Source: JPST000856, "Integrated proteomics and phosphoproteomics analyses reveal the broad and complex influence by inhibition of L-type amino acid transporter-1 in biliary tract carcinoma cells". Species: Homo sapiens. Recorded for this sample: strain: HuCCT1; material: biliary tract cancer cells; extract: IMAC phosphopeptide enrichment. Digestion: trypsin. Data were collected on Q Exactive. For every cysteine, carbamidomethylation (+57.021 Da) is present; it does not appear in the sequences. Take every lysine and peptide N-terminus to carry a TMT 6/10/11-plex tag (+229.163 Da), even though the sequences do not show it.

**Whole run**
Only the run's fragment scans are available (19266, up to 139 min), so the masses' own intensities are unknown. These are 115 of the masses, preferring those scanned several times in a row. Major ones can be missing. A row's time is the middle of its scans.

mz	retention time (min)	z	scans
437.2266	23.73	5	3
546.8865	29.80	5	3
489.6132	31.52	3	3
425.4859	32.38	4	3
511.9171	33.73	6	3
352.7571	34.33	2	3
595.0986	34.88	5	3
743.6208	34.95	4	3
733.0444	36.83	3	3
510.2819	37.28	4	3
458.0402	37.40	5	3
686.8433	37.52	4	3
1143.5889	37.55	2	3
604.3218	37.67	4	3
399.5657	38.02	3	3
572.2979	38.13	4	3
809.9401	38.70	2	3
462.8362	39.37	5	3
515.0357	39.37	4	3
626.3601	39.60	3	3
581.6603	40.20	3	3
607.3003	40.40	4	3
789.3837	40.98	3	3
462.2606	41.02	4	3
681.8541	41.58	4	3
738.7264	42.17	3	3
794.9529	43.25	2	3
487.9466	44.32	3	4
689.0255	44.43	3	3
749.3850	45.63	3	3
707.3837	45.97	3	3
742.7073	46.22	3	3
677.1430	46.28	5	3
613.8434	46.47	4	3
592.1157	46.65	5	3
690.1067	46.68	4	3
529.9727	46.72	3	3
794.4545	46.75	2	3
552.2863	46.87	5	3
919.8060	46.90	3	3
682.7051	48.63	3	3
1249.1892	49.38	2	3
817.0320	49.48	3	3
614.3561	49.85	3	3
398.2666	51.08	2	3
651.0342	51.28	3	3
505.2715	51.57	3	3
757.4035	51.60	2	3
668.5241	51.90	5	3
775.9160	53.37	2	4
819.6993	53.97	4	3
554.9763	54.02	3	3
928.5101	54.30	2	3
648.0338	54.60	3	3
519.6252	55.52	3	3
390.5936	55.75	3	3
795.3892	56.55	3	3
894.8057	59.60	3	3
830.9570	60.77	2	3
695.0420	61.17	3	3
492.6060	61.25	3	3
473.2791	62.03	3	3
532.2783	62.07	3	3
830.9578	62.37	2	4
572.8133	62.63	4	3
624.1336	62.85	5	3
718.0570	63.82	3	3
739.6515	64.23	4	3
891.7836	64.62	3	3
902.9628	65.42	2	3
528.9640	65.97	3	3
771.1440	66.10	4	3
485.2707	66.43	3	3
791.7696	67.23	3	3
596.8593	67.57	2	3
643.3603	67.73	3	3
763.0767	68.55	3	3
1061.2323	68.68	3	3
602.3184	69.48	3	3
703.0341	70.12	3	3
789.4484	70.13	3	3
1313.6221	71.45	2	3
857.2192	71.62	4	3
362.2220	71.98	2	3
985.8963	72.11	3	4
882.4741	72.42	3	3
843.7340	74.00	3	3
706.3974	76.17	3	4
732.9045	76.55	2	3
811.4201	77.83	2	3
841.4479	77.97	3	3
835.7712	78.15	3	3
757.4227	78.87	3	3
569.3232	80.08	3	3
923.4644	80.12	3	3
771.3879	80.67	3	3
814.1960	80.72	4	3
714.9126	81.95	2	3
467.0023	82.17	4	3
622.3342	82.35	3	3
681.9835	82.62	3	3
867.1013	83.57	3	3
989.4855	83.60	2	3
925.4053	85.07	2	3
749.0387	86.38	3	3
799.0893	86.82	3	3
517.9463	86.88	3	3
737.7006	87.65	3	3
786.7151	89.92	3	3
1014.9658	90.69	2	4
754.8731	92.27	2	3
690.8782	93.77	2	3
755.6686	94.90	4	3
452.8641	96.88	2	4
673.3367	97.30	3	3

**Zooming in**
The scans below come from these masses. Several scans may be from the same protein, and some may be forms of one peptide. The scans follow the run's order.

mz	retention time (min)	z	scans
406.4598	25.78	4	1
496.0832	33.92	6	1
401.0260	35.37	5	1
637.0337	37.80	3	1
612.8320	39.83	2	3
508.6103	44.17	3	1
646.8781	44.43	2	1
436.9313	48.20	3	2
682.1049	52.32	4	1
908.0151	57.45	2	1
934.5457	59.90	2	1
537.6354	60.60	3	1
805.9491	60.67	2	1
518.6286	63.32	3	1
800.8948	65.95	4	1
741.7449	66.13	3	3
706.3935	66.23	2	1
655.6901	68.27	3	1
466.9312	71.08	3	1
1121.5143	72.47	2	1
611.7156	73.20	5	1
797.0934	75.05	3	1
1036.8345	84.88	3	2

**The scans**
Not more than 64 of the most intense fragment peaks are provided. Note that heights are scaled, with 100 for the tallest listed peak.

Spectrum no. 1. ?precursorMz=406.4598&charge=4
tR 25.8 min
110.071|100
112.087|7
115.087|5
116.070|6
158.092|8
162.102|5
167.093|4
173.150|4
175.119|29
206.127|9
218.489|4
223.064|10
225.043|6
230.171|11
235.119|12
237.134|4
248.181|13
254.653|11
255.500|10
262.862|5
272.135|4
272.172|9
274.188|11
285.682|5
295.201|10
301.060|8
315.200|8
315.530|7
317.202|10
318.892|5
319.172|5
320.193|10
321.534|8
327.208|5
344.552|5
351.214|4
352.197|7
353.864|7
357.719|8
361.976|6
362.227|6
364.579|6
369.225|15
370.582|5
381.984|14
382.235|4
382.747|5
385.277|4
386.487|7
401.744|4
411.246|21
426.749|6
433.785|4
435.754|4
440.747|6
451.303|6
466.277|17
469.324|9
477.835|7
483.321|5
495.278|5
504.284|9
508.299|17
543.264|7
Peak labels:
110.071,H immonium
175.119,y1
411.246,y3
508.299,y4
230.171,whole tag
254.653,y4^2+
274.188,y2
320.193,b4-H3PO4^2+
317.202,b1
206.127,y3^2+
158.092,y1-NH3
112.087,R-NH3 immonium
440.747,b7-H3PO4^2+
285.682,b3^2+
Possible identities:
  SPRS(+79.97)PSGHPHVR 90%
  SPRSPS(+79.97)GHPHVR 5%
Too few site-determining ions to place the modification firmly.
From: Palladin (PALLD, Q8WX93)

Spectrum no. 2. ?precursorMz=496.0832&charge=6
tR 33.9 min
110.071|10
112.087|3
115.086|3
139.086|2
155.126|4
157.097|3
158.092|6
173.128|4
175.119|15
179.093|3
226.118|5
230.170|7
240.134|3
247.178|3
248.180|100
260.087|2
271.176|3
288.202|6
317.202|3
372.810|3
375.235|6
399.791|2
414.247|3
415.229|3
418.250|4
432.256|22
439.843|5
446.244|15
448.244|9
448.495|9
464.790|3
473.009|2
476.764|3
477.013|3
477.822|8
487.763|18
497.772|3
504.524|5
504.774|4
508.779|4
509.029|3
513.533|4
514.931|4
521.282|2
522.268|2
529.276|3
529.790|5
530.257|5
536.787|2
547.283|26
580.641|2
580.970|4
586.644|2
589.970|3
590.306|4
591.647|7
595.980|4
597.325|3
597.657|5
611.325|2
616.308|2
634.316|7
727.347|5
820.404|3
Peak labels: nothing assigned
Possible identities: none found

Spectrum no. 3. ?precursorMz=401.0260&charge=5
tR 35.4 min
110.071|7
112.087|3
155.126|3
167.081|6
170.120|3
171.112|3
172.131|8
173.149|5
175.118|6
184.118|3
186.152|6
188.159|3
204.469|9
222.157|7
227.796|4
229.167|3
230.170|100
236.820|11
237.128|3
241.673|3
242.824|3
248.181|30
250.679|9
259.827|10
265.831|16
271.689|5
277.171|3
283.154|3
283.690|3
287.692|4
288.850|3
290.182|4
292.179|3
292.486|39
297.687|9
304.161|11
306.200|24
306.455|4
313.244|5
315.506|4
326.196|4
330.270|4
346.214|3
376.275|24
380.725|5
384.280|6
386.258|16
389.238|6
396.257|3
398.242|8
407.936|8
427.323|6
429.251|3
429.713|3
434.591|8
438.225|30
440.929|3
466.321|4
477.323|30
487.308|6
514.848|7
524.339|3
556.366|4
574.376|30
Peak labels:
230.170,whole tag
574.376,y3
438.225,b5-H3PO4^2+
477.323,y2
376.275,y1
306.200,b3-H3PO4^2+
514.848,y5^2+
271.689,b2^2+
287.692,y3^2+
466.321,y4^2+
556.366,y3-H2O
237.128,b3^3+
112.087,R-NH3 immonium
Possible identities:
  RRS(+79.97)PS(+79.97)PKPTK 99%
From: RNA-binding protein with serine-rich domain 1 (RNPS1, Q15287)

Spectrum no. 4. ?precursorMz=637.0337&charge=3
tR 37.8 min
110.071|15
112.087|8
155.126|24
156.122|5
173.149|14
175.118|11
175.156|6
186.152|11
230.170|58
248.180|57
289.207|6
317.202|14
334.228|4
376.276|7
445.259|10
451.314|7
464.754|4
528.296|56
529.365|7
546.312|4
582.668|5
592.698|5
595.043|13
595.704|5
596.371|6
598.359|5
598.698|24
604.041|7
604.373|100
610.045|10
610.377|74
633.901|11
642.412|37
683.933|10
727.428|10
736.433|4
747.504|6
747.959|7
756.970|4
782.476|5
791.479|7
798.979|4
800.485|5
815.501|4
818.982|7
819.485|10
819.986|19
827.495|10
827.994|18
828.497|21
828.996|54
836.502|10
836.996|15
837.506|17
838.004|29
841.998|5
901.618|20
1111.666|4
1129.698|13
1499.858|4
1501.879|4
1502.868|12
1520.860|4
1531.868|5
Peak labels:
604.373,parent-H3PO4^3+
230.170,whole tag
528.296,b3-H3PO4
642.412,y7^2+
901.618,y4
317.202,b1
633.901,y7-NH3^2+
683.933,y8-H3PO4^2+
445.259,b2
112.087,R-NH3 immonium
451.314,y4^2+
529.365,y5^2+
747.959,y9-H3PO4^2+
376.276,y1
289.207,a1
Possible identities:
  SQT(+79.97)PERPAKK 99%
From: Nuclear envelope pore membrane protein POM 121 (POM121, Q96HA1) (or a close relative)

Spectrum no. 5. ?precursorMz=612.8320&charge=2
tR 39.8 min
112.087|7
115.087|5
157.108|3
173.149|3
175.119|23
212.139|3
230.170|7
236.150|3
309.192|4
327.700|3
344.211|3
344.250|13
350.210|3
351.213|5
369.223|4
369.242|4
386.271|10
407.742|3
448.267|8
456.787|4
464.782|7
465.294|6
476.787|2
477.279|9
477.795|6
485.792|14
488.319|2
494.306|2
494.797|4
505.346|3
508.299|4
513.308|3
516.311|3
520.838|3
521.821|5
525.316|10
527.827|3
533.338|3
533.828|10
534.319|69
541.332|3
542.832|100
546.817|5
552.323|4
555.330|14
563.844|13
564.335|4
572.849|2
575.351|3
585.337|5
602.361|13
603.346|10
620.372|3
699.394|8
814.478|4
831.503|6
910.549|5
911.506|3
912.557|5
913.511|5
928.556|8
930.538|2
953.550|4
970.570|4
Peak labels:
175.119,y1
602.361,b3-H3PO4
563.844,parent-H3PO4^2+
386.271,b1
525.316,y4
112.087,R-NH3 immonium
230.170,whole tag
508.299,y4-NH3
350.210,b4-H3PO4^2+
516.311,b2-NH3
157.108,y1-H2O
505.346,a2
533.338,b2
476.787,b6-H3PO4^2+
Possible identities:
  RFS(+79.97)PPRR 98%
From: RNA-binding protein with serine-rich domain 1 (RNPS1, Q15287)

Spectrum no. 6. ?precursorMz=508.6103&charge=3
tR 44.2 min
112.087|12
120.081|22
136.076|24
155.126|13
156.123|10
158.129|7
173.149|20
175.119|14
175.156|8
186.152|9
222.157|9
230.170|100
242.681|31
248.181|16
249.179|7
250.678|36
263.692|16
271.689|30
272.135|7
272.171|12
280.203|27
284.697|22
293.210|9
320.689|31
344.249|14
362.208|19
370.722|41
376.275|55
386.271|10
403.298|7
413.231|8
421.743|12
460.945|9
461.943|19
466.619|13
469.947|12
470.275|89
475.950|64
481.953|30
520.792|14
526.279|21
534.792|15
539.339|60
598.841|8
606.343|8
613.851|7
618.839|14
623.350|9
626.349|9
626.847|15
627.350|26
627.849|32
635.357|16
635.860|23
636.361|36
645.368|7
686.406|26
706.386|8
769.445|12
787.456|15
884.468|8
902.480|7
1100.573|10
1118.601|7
Peak labels:
230.170,whole tag
475.950,parent-H3PO4^3+
539.339,y2
376.275,y1
370.722,b4-H3PO4^2+
320.689,b3-NH3^2+
271.689,b2^2+
686.406,y3
136.076,Y immonium
120.081,F immonium
520.792,y6-H3PO4^2+
769.445,y4-H3PO4
112.087,R-NH3 immonium
386.271,b1
884.468,y5-H3PO4
Possible identities:
  RRDT(+79.97)FYK 99%
From: MICOS complex subunit MIC25 (CHCHD6, Q9BRQ6)

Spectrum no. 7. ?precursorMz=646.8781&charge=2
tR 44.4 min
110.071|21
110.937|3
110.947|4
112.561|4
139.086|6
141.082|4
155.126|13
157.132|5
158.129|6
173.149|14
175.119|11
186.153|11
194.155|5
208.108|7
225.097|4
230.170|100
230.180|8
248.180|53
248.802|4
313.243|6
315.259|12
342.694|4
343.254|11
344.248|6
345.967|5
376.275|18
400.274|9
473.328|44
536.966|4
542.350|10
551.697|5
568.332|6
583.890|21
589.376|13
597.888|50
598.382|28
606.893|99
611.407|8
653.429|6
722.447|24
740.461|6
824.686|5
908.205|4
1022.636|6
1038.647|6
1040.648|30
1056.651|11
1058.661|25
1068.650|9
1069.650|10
Peak labels:
230.170,whole tag
597.888,parent-H3PO4^2+
473.328,y2
722.447,b5-H3PO4
376.275,y1
315.259,a1
343.254,b1
542.350,y3-H3PO4
400.274,b2
653.429,b4
Possible identities:
  LGPRS(+79.97)PK 85%
  something else 15%
From: Coiled-coil domain-containing protein 71 (CCDC71, Q8IV32)

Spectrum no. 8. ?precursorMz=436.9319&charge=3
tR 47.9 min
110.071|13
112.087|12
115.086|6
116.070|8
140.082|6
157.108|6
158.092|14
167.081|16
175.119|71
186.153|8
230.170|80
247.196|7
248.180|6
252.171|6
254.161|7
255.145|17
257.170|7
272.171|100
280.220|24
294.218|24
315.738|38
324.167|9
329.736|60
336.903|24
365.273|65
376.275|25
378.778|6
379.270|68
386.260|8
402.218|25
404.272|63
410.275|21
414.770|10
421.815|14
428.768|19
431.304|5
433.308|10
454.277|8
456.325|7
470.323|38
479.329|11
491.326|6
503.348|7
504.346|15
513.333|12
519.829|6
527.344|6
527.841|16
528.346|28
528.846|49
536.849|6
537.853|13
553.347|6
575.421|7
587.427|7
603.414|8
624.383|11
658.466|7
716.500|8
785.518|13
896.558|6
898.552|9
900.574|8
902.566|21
Peak labels:
272.171,y2
230.170,whole tag
175.119,y1
379.270,b3^2+
404.272,parent-H3PO4^3+
329.736,b2^2+
470.323,b5-H3PO4^2+
294.218,b1^2+
255.145,y2-NH3
158.092,y1-NH3
112.087,R-NH3 immonium
624.383,y6-H3PO4
454.277,y4-H3PO4
254.161,y2-H2O
658.466,b2
587.427,b1
553.347,y5-H3PO4
157.108,y1-H2O
Possible identities:
  KAVLS(+79.97)PR 99%
From: Nuclear envelope pore membrane protein POM 121 (POM121, Q96HA1) (or a close relative)

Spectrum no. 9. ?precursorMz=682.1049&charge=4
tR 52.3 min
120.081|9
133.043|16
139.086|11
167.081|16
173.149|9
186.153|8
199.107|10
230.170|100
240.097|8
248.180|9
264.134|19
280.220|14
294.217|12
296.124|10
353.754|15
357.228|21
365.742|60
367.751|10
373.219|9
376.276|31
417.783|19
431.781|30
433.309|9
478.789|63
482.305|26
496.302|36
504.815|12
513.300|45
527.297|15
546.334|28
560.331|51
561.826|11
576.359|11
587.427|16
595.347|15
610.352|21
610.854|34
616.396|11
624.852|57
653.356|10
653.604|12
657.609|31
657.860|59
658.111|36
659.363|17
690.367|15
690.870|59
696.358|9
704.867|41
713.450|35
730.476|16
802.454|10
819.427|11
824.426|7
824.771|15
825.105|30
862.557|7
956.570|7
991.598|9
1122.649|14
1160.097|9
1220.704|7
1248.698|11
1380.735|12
Peak labels:
230.170,whole tag
478.789,y6^2+
365.742,y4^2+
657.860,parent-H3PO4^4+ isotope
624.852,b6^2+
560.331,b5^2+
513.300,y7-H3PO4^2+
704.867,b7^2+
496.302,b4^2+
658.111,parent-H3PO4^4+ 2nd isotope
713.450,y4-NH3
657.609,parent-H3PO4^4+
376.276,y1
431.781,b3^2+
357.228,y4-NH3^2+
610.352,y9-H3PO4^2+
587.427,b1
133.043,C(cam) immonium
730.476,y4
690.367,y10-H3PO4^2+
1122.649,y8-H3PO4
294.217,b1^2+
561.826,y8-H3PO4^2+
1248.698,b6
616.396,y3-NH3
367.751,b2^2+
199.107,int PT
991.598,b4
696.358,b7-NH3^2+
120.081,F immonium
956.570,y6
1220.704,a6
862.557,b3
Possible identities:
  KFQEQECPPS(+79.97)PEPTRK 99%
From: Ras-related protein R-Ras2 (RRAS2, P62070)

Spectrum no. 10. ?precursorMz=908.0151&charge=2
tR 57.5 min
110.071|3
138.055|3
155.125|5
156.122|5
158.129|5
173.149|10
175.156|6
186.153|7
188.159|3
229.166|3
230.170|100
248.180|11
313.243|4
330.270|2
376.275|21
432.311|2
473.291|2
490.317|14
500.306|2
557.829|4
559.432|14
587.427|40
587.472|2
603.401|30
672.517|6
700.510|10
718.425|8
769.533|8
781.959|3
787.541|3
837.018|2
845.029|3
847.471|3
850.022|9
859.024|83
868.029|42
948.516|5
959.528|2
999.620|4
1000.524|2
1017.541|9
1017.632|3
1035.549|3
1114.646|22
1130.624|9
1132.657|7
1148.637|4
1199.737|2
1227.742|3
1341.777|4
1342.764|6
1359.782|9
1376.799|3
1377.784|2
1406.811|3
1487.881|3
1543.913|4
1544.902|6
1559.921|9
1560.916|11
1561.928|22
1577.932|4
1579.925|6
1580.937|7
Peak labels:
230.170,whole tag
859.024,parent-H3PO4^2+
587.427,b1
603.401,y3
1114.646,b6-H3PO4
376.275,y1
559.432,a1
490.317,y2
700.510,b2
1017.541,y7-H3PO4
1130.624,y8-H3PO4
718.425,y4
769.533,b3-H3PO4
672.517,a2
948.516,y6
1341.777,b8-H3PO4
999.620,b5-H3PO4
557.829,b6-H3PO4^2+
847.471,y5
1227.742,b7-H3PO4
473.291,y2-NH3
Possible identities:
  KIS(+79.97)TEDINK 85%
  KIST(+79.97)EDINK 10%
Too few site-determining ions to place the modification firmly.
From: Cyclin-dependent kinase 16 (CDK16, Q00536)

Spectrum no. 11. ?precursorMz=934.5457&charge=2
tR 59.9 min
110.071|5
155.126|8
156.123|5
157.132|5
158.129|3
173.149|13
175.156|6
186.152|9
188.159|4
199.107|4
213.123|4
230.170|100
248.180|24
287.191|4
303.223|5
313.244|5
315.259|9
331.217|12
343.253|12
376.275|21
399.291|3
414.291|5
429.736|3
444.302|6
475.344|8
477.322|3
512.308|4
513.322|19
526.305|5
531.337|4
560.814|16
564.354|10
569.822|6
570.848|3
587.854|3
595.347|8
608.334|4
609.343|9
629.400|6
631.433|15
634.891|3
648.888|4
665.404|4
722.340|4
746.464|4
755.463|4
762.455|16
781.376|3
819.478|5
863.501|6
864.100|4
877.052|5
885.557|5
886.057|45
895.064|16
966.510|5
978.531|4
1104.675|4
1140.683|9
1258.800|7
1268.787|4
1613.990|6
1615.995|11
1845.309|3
Peak labels: nothing assigned
Possible identities: unknown

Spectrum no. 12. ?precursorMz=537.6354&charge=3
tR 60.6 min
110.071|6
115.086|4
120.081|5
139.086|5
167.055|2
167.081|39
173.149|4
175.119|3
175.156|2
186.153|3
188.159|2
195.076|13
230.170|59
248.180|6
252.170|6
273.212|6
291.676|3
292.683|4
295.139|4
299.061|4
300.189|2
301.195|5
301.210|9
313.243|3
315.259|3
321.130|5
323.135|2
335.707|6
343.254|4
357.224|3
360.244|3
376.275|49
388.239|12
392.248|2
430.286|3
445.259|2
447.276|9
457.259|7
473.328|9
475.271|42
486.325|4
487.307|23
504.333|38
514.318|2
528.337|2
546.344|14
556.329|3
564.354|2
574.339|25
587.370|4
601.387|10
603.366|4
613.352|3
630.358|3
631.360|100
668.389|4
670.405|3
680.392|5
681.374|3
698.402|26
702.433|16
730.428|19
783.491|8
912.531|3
Peak labels:
631.360,b5
230.170,whole tag
376.275,y1
475.271,b3
504.333,y2
574.339,b4
487.307,y2-NH3
730.428,b6
702.433,a6
546.344,a4
388.239,b2
601.387,y3
301.210,b1
447.276,a3
783.491,y5-H3PO4
457.259,b3-H2O
273.212,a1
335.707,y4-H3PO4^2+
301.195,y3^2+
292.683,y3-NH3^2+
486.325,y2-H2O
603.366,a5
670.405,y4-H3PO4
556.329,b4-H2O
912.531,b8-H3PO4
360.244,a2
613.352,b5-H2O
392.248,y5-H3PO4^2+
Possible identities:
  ASSVGVLS(+79.97)PQK 99%
From: HMG domain-containing protein 4 (HMGXB4, Q9UGU5)

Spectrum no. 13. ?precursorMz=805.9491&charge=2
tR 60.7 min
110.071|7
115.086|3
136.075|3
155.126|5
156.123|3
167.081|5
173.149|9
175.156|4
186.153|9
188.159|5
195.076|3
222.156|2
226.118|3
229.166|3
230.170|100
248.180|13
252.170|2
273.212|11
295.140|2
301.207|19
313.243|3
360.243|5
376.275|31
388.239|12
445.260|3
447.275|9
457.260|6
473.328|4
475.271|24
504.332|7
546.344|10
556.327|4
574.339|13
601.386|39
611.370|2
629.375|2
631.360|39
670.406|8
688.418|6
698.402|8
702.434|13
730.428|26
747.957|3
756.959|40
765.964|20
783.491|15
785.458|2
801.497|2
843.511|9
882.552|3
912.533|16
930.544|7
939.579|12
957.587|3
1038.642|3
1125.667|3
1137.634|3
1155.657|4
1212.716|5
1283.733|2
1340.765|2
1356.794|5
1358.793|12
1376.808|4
Same neutral mass as scan 12, at another charge and at about the same time. The peaks in common include scan 12's b2, b3, b4, b5, b6, y1, y2 and y3.
Peak labels:
230.170,whole tag
756.959,parent-H3PO4^2+
601.386,y3
631.360,b5
376.275,y1
730.428,b6
475.271,b3
301.207,b1
912.533,b8-H3PO4
783.491,y5-H3PO4
574.339,b4
702.434,a6
939.579,y7-H3PO4
388.239,b2
273.212,a1
546.344,a4
447.275,a3
843.511,b7
670.406,y4-H3PO4
504.332,y2
457.260,b3-H2O
360.243,a2
1212.716,y10-H3PO4
556.327,b4-H2O
1137.634,b10-H3PO4
1038.642,y8-H3PO4
226.118,int PQ
882.552,y6-H3PO4
Possible identities:
  ASSVGVLS(+79.97)PQK 99%
From: HMG domain-containing protein 4 (HMGXB4, Q9UGU5)

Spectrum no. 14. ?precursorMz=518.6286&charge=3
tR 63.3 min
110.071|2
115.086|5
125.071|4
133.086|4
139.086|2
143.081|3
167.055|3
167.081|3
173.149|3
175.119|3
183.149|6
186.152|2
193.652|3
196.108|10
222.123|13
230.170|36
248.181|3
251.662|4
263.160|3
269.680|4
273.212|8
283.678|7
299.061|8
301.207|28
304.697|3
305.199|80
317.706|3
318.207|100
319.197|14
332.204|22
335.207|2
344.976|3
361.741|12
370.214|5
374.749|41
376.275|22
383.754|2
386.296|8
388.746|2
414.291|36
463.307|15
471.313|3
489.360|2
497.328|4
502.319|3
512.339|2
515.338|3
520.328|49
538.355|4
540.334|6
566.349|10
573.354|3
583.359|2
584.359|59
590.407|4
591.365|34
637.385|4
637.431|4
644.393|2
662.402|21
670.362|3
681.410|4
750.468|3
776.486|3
Peak labels:
584.359,b4-H3PO4
520.328,y3
230.170,whole tag
414.291,b2
591.365,y4
301.207,b1
376.275,y1
662.402,y5
463.307,y2
386.296,a2
273.212,a1
497.328,b3-H2O
681.410,b5-H3PO4
251.662,y3-H2O^2+
502.319,y3-H2O
515.338,b3
573.354,y4-H2O
644.393,y5-H2O
Possible identities:
  AITS(+79.97)PLAAGSK 98%
From: HMG domain-containing protein 4 (HMGXB4, Q9UGU5)

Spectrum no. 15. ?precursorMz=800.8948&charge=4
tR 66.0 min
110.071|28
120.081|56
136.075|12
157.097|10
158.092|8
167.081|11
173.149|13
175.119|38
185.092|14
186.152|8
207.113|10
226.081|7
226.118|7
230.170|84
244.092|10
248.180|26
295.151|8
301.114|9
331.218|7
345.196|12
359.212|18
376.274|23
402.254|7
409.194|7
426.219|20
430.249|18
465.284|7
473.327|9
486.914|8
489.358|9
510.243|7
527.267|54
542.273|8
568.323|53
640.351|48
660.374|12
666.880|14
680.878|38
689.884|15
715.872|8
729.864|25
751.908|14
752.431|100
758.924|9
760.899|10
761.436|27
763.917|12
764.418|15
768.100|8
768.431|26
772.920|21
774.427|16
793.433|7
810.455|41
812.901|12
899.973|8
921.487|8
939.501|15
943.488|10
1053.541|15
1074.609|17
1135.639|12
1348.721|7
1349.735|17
Peak labels:
230.170,whole tag
120.081,F immonium
527.267,y5
568.323,b8-H3PO4^2+
640.351,y6
810.455,y8
680.878,b10-H3PO4^2+
175.119,y1
110.071,H immonium
729.864,b10^2+
772.920,b12-H3PO4^2+
426.219,y4
939.501,y9
1053.541,y10
185.092,int PS
812.901,b12-H2O^2+
1135.639,b8-H3PO4
345.196,b1
660.374,b4
167.081,int PS-H2O
157.097,int PS-CO
244.092,int NE
301.114,int NEG
295.151,y2-NH3
158.092,y1-NH3
486.914,b10^3+
921.487,y9-H2O
226.118,int PQ
409.194,y4-NH3
465.284,b6^2+
226.081,int NE-H2O
510.243,y5-NH3
793.433,y8-NH3
Possible identities:
  DTTLIRHS(+79.97)PQPSPSSSFNEGLLTGGHR 90%
  DT(+79.97)TLIRHSPQPSPSSSFNEGLLTGGHR 5%
Too few site-determining ions to place the modification firmly.
From: Angiomotin-like protein 2 (AMOTL2, Q9Y2J4)

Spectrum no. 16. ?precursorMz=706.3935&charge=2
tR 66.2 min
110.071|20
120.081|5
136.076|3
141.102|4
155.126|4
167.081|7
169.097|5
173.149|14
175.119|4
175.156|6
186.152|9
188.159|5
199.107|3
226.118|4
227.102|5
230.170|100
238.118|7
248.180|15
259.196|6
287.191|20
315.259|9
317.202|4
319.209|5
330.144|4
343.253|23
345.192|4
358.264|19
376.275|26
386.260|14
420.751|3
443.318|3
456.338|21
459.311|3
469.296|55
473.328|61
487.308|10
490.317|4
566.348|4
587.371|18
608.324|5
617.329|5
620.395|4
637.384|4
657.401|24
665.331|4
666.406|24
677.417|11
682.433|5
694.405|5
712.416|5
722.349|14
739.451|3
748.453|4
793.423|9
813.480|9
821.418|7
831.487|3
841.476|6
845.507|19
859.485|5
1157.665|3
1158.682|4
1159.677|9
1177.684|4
Peak labels:
230.170,whole tag
473.328,y2
469.296,b3-H3PO4
376.275,y1
657.401,parent-H3PO4^2+
287.191,b1
845.507,y6
358.264,a2
386.260,b2
677.417,y4
841.476,b7-H3PO4
259.196,a1
694.405,b6-H3PO4
120.081,F immonium
566.348,b4-H3PO4
620.395,y3
748.453,y5
637.384,b5-H3PO4
226.118,int PAG
Possible identities:
  GVT(+79.97)PAGFPK 99%
From: Palladin (PALLD, Q8WX93)

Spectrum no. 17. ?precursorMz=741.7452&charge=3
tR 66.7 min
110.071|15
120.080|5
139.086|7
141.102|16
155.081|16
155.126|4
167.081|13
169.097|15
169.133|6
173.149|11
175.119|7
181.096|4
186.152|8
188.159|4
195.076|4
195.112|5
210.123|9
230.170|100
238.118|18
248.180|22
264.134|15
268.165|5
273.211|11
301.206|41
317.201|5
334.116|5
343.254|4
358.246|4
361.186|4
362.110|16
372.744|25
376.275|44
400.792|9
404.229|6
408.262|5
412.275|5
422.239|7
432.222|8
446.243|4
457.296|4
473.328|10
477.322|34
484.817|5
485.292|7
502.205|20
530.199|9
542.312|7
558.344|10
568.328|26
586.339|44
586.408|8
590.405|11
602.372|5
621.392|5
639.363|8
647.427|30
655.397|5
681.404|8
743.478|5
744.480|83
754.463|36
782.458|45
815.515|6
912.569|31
Peak labels:
230.170,whole tag
744.480,y5
782.458,b6
376.275,y1
586.339,b4
301.206,b1
754.463,a6
477.322,y2
912.569,y7
647.427,y4
568.328,b4-H2O
372.744,y5^2+
141.102,int PA-CO
362.110,int PPS(+79.97)
155.081,int PG
169.097,int PA
273.211,a1
590.405,y3
558.344,a4
530.199,int PPS(+79.97)PA
485.292,b3
815.515,y6
195.112,int PP
268.165,int PGL
408.262,y6^2+
457.296,a3
Possible identities:
  APSTPVPPS(+79.97)PAPAPGLTK 99%
From: Microspherule protein 1 (MCRS1, Q96EZ8)

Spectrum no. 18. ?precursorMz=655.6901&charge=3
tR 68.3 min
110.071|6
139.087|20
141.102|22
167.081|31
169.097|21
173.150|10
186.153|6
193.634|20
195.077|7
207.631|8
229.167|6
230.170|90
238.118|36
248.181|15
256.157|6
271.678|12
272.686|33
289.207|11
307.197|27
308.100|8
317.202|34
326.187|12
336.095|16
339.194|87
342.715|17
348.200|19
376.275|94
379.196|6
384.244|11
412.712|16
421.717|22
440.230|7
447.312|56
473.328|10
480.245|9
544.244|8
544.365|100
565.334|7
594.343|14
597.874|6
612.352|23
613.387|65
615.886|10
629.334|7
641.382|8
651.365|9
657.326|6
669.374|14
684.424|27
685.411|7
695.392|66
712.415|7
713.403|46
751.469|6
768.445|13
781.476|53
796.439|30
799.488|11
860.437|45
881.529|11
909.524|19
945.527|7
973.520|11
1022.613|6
Peak labels:
544.365,y3
376.275,y1
230.170,whole tag
695.392,b5-H2O
613.387,y4-H3PO4
447.312,y2
781.476,y6-H3PO4
713.403,b5
860.437,b6
317.202,b1
272.686,y3^2+
796.439,b6-CH4SO
307.197,y4-H3PO4^2+
684.424,y5-H3PO4
612.352,b4
141.102,int PA-CO
169.097,int PA
909.524,b7-CH4SO
342.715,y5-H3PO4^2+
336.095,int PAS(+79.97)
594.343,b4-H2O
973.520,b7
289.207,a1
544.244,int PPTTM(+15.99)
945.527,a7
440.230,y6^2+
685.411,a5
657.326,int PPTTM(+15.99)L
1022.613,b8-CH4SO
Possible identities:
  SPPTTM(+15.99)LLPAS(+79.97)PAK 99%
From: HMG domain-containing protein 4 (HMGXB4, Q9UGU5)

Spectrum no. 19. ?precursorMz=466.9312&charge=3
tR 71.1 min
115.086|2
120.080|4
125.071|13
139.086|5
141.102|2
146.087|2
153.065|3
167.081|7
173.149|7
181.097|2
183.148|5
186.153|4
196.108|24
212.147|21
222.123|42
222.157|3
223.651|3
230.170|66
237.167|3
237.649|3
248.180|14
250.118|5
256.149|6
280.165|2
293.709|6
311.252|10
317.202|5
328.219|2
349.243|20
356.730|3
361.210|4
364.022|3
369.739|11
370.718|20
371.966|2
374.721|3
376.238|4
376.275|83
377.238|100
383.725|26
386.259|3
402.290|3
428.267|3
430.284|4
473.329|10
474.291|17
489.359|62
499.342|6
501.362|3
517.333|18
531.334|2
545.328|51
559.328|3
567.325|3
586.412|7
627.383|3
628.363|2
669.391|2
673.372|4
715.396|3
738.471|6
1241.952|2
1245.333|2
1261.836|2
Peak labels:
377.238,b1
376.275,y1
230.170,whole tag
489.359,y2
545.328,b3
349.243,a1
517.333,a3
474.291,b2
586.412,y3
293.709,y3^2+
120.080,F immonium
715.396,b5-H3PO4
328.219,y4-H3PO4^2+
628.363,b4-H2O
Possible identities:
  FPATS(+79.97)PLK 95%
From: DEP domain-containing protein 1A (DEPDC1, Q5TB30)

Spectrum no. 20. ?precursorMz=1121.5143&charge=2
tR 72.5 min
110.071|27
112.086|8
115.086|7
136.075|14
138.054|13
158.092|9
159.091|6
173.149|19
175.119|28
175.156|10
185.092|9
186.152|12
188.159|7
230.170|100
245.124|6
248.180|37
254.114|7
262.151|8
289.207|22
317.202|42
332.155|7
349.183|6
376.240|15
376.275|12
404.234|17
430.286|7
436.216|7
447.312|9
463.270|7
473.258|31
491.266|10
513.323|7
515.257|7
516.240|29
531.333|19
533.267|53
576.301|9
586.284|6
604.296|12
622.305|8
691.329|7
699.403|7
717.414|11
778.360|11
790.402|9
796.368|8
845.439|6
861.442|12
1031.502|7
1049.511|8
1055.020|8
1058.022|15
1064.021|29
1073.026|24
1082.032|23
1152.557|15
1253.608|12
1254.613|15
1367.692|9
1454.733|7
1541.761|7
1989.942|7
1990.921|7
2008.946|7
Peak labels:
230.170,whole tag
533.267,y5
317.202,b1
473.258,b3-H2O
516.240,y5-NH3
175.119,y1
289.207,a1
404.234,b2
1254.613,y13 isotope
1152.557,y12
376.240,a2
136.075,Y immonium
861.442,y9
1253.608,y13
604.296,b4-H2O
778.360,b6-H3PO4
491.266,b3
790.402,y8
158.092,y1-NH3
185.092,int PS
262.151,y2
112.086,R-NH3 immonium
1049.511,b9-H3PO4
622.305,b4
463.270,a3
515.257,y5-H2O
332.155,y3-NH3
691.329,b5-H3PO4
436.216,y4
349.183,y3
245.124,y2-NH3
Possible identities:
  SSSMS(+79.97)SLTGAYASGIPSSSR 55%
  SSSMSS(+79.97)LTGAYASGIPSSSR 30%
  SSSMSSLT(+79.97)GAYASGIPSSSR 10%
Too few site-determining ions to place the modification firmly.
From: Nuclear envelope pore membrane protein POM 121 (POM121, Q96HA1)

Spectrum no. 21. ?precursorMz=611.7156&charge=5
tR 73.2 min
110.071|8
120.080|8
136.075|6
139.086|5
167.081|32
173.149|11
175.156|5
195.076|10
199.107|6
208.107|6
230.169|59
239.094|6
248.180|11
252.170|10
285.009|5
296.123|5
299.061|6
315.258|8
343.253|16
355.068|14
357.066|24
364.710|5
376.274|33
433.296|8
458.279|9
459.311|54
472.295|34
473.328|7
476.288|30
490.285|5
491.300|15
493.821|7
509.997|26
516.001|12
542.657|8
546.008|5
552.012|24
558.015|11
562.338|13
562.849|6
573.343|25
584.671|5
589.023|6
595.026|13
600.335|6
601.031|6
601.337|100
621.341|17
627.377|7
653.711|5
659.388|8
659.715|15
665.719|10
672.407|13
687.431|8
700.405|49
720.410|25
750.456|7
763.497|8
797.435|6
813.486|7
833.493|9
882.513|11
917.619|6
Peak labels: nothing assigned
Possible identities: no peptide assigned

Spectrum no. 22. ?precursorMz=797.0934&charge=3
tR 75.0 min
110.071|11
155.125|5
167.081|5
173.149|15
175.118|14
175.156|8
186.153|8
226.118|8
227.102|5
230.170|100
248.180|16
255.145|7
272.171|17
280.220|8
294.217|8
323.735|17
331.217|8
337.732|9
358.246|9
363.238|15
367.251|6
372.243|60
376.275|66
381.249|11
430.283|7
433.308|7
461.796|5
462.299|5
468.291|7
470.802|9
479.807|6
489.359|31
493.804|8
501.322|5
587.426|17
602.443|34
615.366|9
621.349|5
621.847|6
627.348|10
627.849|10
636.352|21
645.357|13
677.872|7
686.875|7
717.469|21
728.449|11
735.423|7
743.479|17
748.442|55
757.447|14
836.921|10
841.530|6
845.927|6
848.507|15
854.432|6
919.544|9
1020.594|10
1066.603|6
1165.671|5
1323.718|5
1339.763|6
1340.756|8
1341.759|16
Peak labels:
230.170,whole tag
376.275,y1
372.243,b3-H3PO4^2+
602.443,y3
489.359,y2
717.469,y4
636.352,b8-H3PO4^2+
743.479,b3-H3PO4
587.426,b1
848.507,y5
1020.594,y7
919.544,y6
337.732,b2^2+
294.217,b1^2+
686.875,b9-H3PO4^2+
Possible identities:
  KSS(+79.97)PQSTDTAMDLLK 60%
  KSSPQS(+79.97)TDTAMDLLK 20%
  KSSPQST(+79.97)DTAMDLLK 15%
Too few site-determining ions to place the modification firmly.
From: HMG domain-containing protein 4 (HMGXB4, Q9UGU5)

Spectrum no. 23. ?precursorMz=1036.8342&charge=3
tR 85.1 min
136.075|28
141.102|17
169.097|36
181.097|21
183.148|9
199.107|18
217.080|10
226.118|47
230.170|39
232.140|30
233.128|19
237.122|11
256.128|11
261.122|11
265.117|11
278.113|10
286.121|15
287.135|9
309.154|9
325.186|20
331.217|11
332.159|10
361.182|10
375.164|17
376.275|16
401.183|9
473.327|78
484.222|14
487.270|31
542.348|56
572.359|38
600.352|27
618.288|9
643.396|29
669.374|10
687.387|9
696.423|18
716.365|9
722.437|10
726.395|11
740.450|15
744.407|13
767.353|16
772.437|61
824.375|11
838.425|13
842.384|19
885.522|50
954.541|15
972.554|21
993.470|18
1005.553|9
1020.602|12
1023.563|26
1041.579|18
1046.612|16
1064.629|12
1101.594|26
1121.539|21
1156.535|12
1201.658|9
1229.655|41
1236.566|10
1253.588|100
Peak labels:
1253.588,y10
230.170,whole tag
487.270,b3-H3PO4
232.140,y2
136.075,Y immonium
600.352,b4-H3PO4
1121.539,b9-H2O
181.097,y3^2+
325.186,int QVP
842.384,b6
993.470,y8
1041.579,b9-H3PO4
375.164,int PYN
767.353,b5-H2O
954.541,b8-H3PO4
744.407,b6-H3PO4
1156.535,y9
331.217,b1
824.375,b6-H2O
256.128,int SPA
332.159,int PAY
1236.566,y10-NH3
361.182,y3
618.288,y10-H2O^2+
716.365,y6
287.135,int TGQ
687.387,b5-H3PO4
Possible identities:
  TSS(+79.97)ISGPLSPAYTGQVPYNYNQLEGR 55%
  TS(+79.97)SISGPLSPAYTGQVPYNYNQLEGR 40%
Too few site-determining ions to place the modification firmly.
From: Isoform 2 of Spectrin beta chain, non-erythrocytic 1 (SPTBN1, Q01082-3)

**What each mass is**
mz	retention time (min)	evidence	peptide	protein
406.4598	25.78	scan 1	SPRS(+79.97)PSGHPHVR (site uncertain)	PALLD
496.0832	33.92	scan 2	unassigned	-
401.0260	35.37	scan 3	RRS(+79.97)PS(+79.97)PKPTK	RNPS1
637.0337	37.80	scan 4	SQT(+79.97)PERPAKK	POM121 (or a close relative)
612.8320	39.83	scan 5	RFS(+79.97)PPRR	RNPS1
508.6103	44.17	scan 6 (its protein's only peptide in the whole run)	RRDT(+79.97)FYK	CHCHD6 (rests on one peptide)
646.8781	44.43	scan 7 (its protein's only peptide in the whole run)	LGPRS(+79.97)PK	CCDC71 (rests on one peptide)
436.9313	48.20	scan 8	KAVLS(+79.97)PR	POM121 (or a close relative)
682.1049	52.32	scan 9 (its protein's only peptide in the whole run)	KFQEQECPPS(+79.97)PEPTRK	RRAS2 (rests on one peptide)
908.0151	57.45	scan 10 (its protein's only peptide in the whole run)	KIS(+79.97)TEDINK (site uncertain)	CDK16 (rests on one peptide)
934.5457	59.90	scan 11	unassigned	-
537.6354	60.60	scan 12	ASSVGVLS(+79.97)PQK	HMGXB4
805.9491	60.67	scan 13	ASSVGVLS(+79.97)PQK	HMGXB4
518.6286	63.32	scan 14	AITS(+79.97)PLAAGSK	HMGXB4
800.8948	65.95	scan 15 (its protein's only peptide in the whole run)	DTTLIRHS(+79.97)PQPSPSSSFNEGLLTGGHR (site uncertain)	AMOTL2 (rests on one peptide)
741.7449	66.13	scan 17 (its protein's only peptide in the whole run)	APSTPVPPS(+79.97)PAPAPGLTK	MCRS1 (rests on one peptide)
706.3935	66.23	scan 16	GVT(+79.97)PAGFPK	PALLD
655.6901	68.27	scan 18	SPPTTM(+15.99)LLPAS(+79.97)PAK	HMGXB4
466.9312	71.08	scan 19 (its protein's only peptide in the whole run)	FPATS(+79.97)PLK	DEPDC1 (rests on one peptide)
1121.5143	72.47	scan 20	SSSMS(+79.97)SLTGAYASGIPSSSR (site uncertain)	POM121
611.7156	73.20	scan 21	unassigned	-
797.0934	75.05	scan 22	KSS(+79.97)PQSTDTAMDLLK (site uncertain)	HMGXB4
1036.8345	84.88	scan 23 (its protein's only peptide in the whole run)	TSS(+79.97)ISGPLSPAYTGQVPYNYNQLEGR (site uncertain)	SPTBN1 (rests on one peptide)

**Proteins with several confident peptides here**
- Scans 1 and 16: 2 peptides of Palladin (PALLD, Q8WX93). These scans cover residues 875-883 and 1101-1112 of its 1383 residues.
- Scans 3 and 5: 2 peptides of RNA-binding protein with serine-rich domain 1 (RNPS1, Q15287). These scans cover residues 153-162 and 249-255 of its 305 residues.
- Scans 4, 8 and 20: 3 peptides of Nuclear envelope pore membrane protein POM 121 (POM121, Q96HA1). These scans cover residues 256-262, 391-410 and 445-454 of its 1249 residues. 2 of the peptides could also come from a close relative.
- Scans 12, 13, 14, 18 and 22: 4 peptides of HMG domain-containing protein 4 (HMGXB4, Q9UGU5). These scans cover residues 100-125, 490-500 and 502-515 of its 601 residues.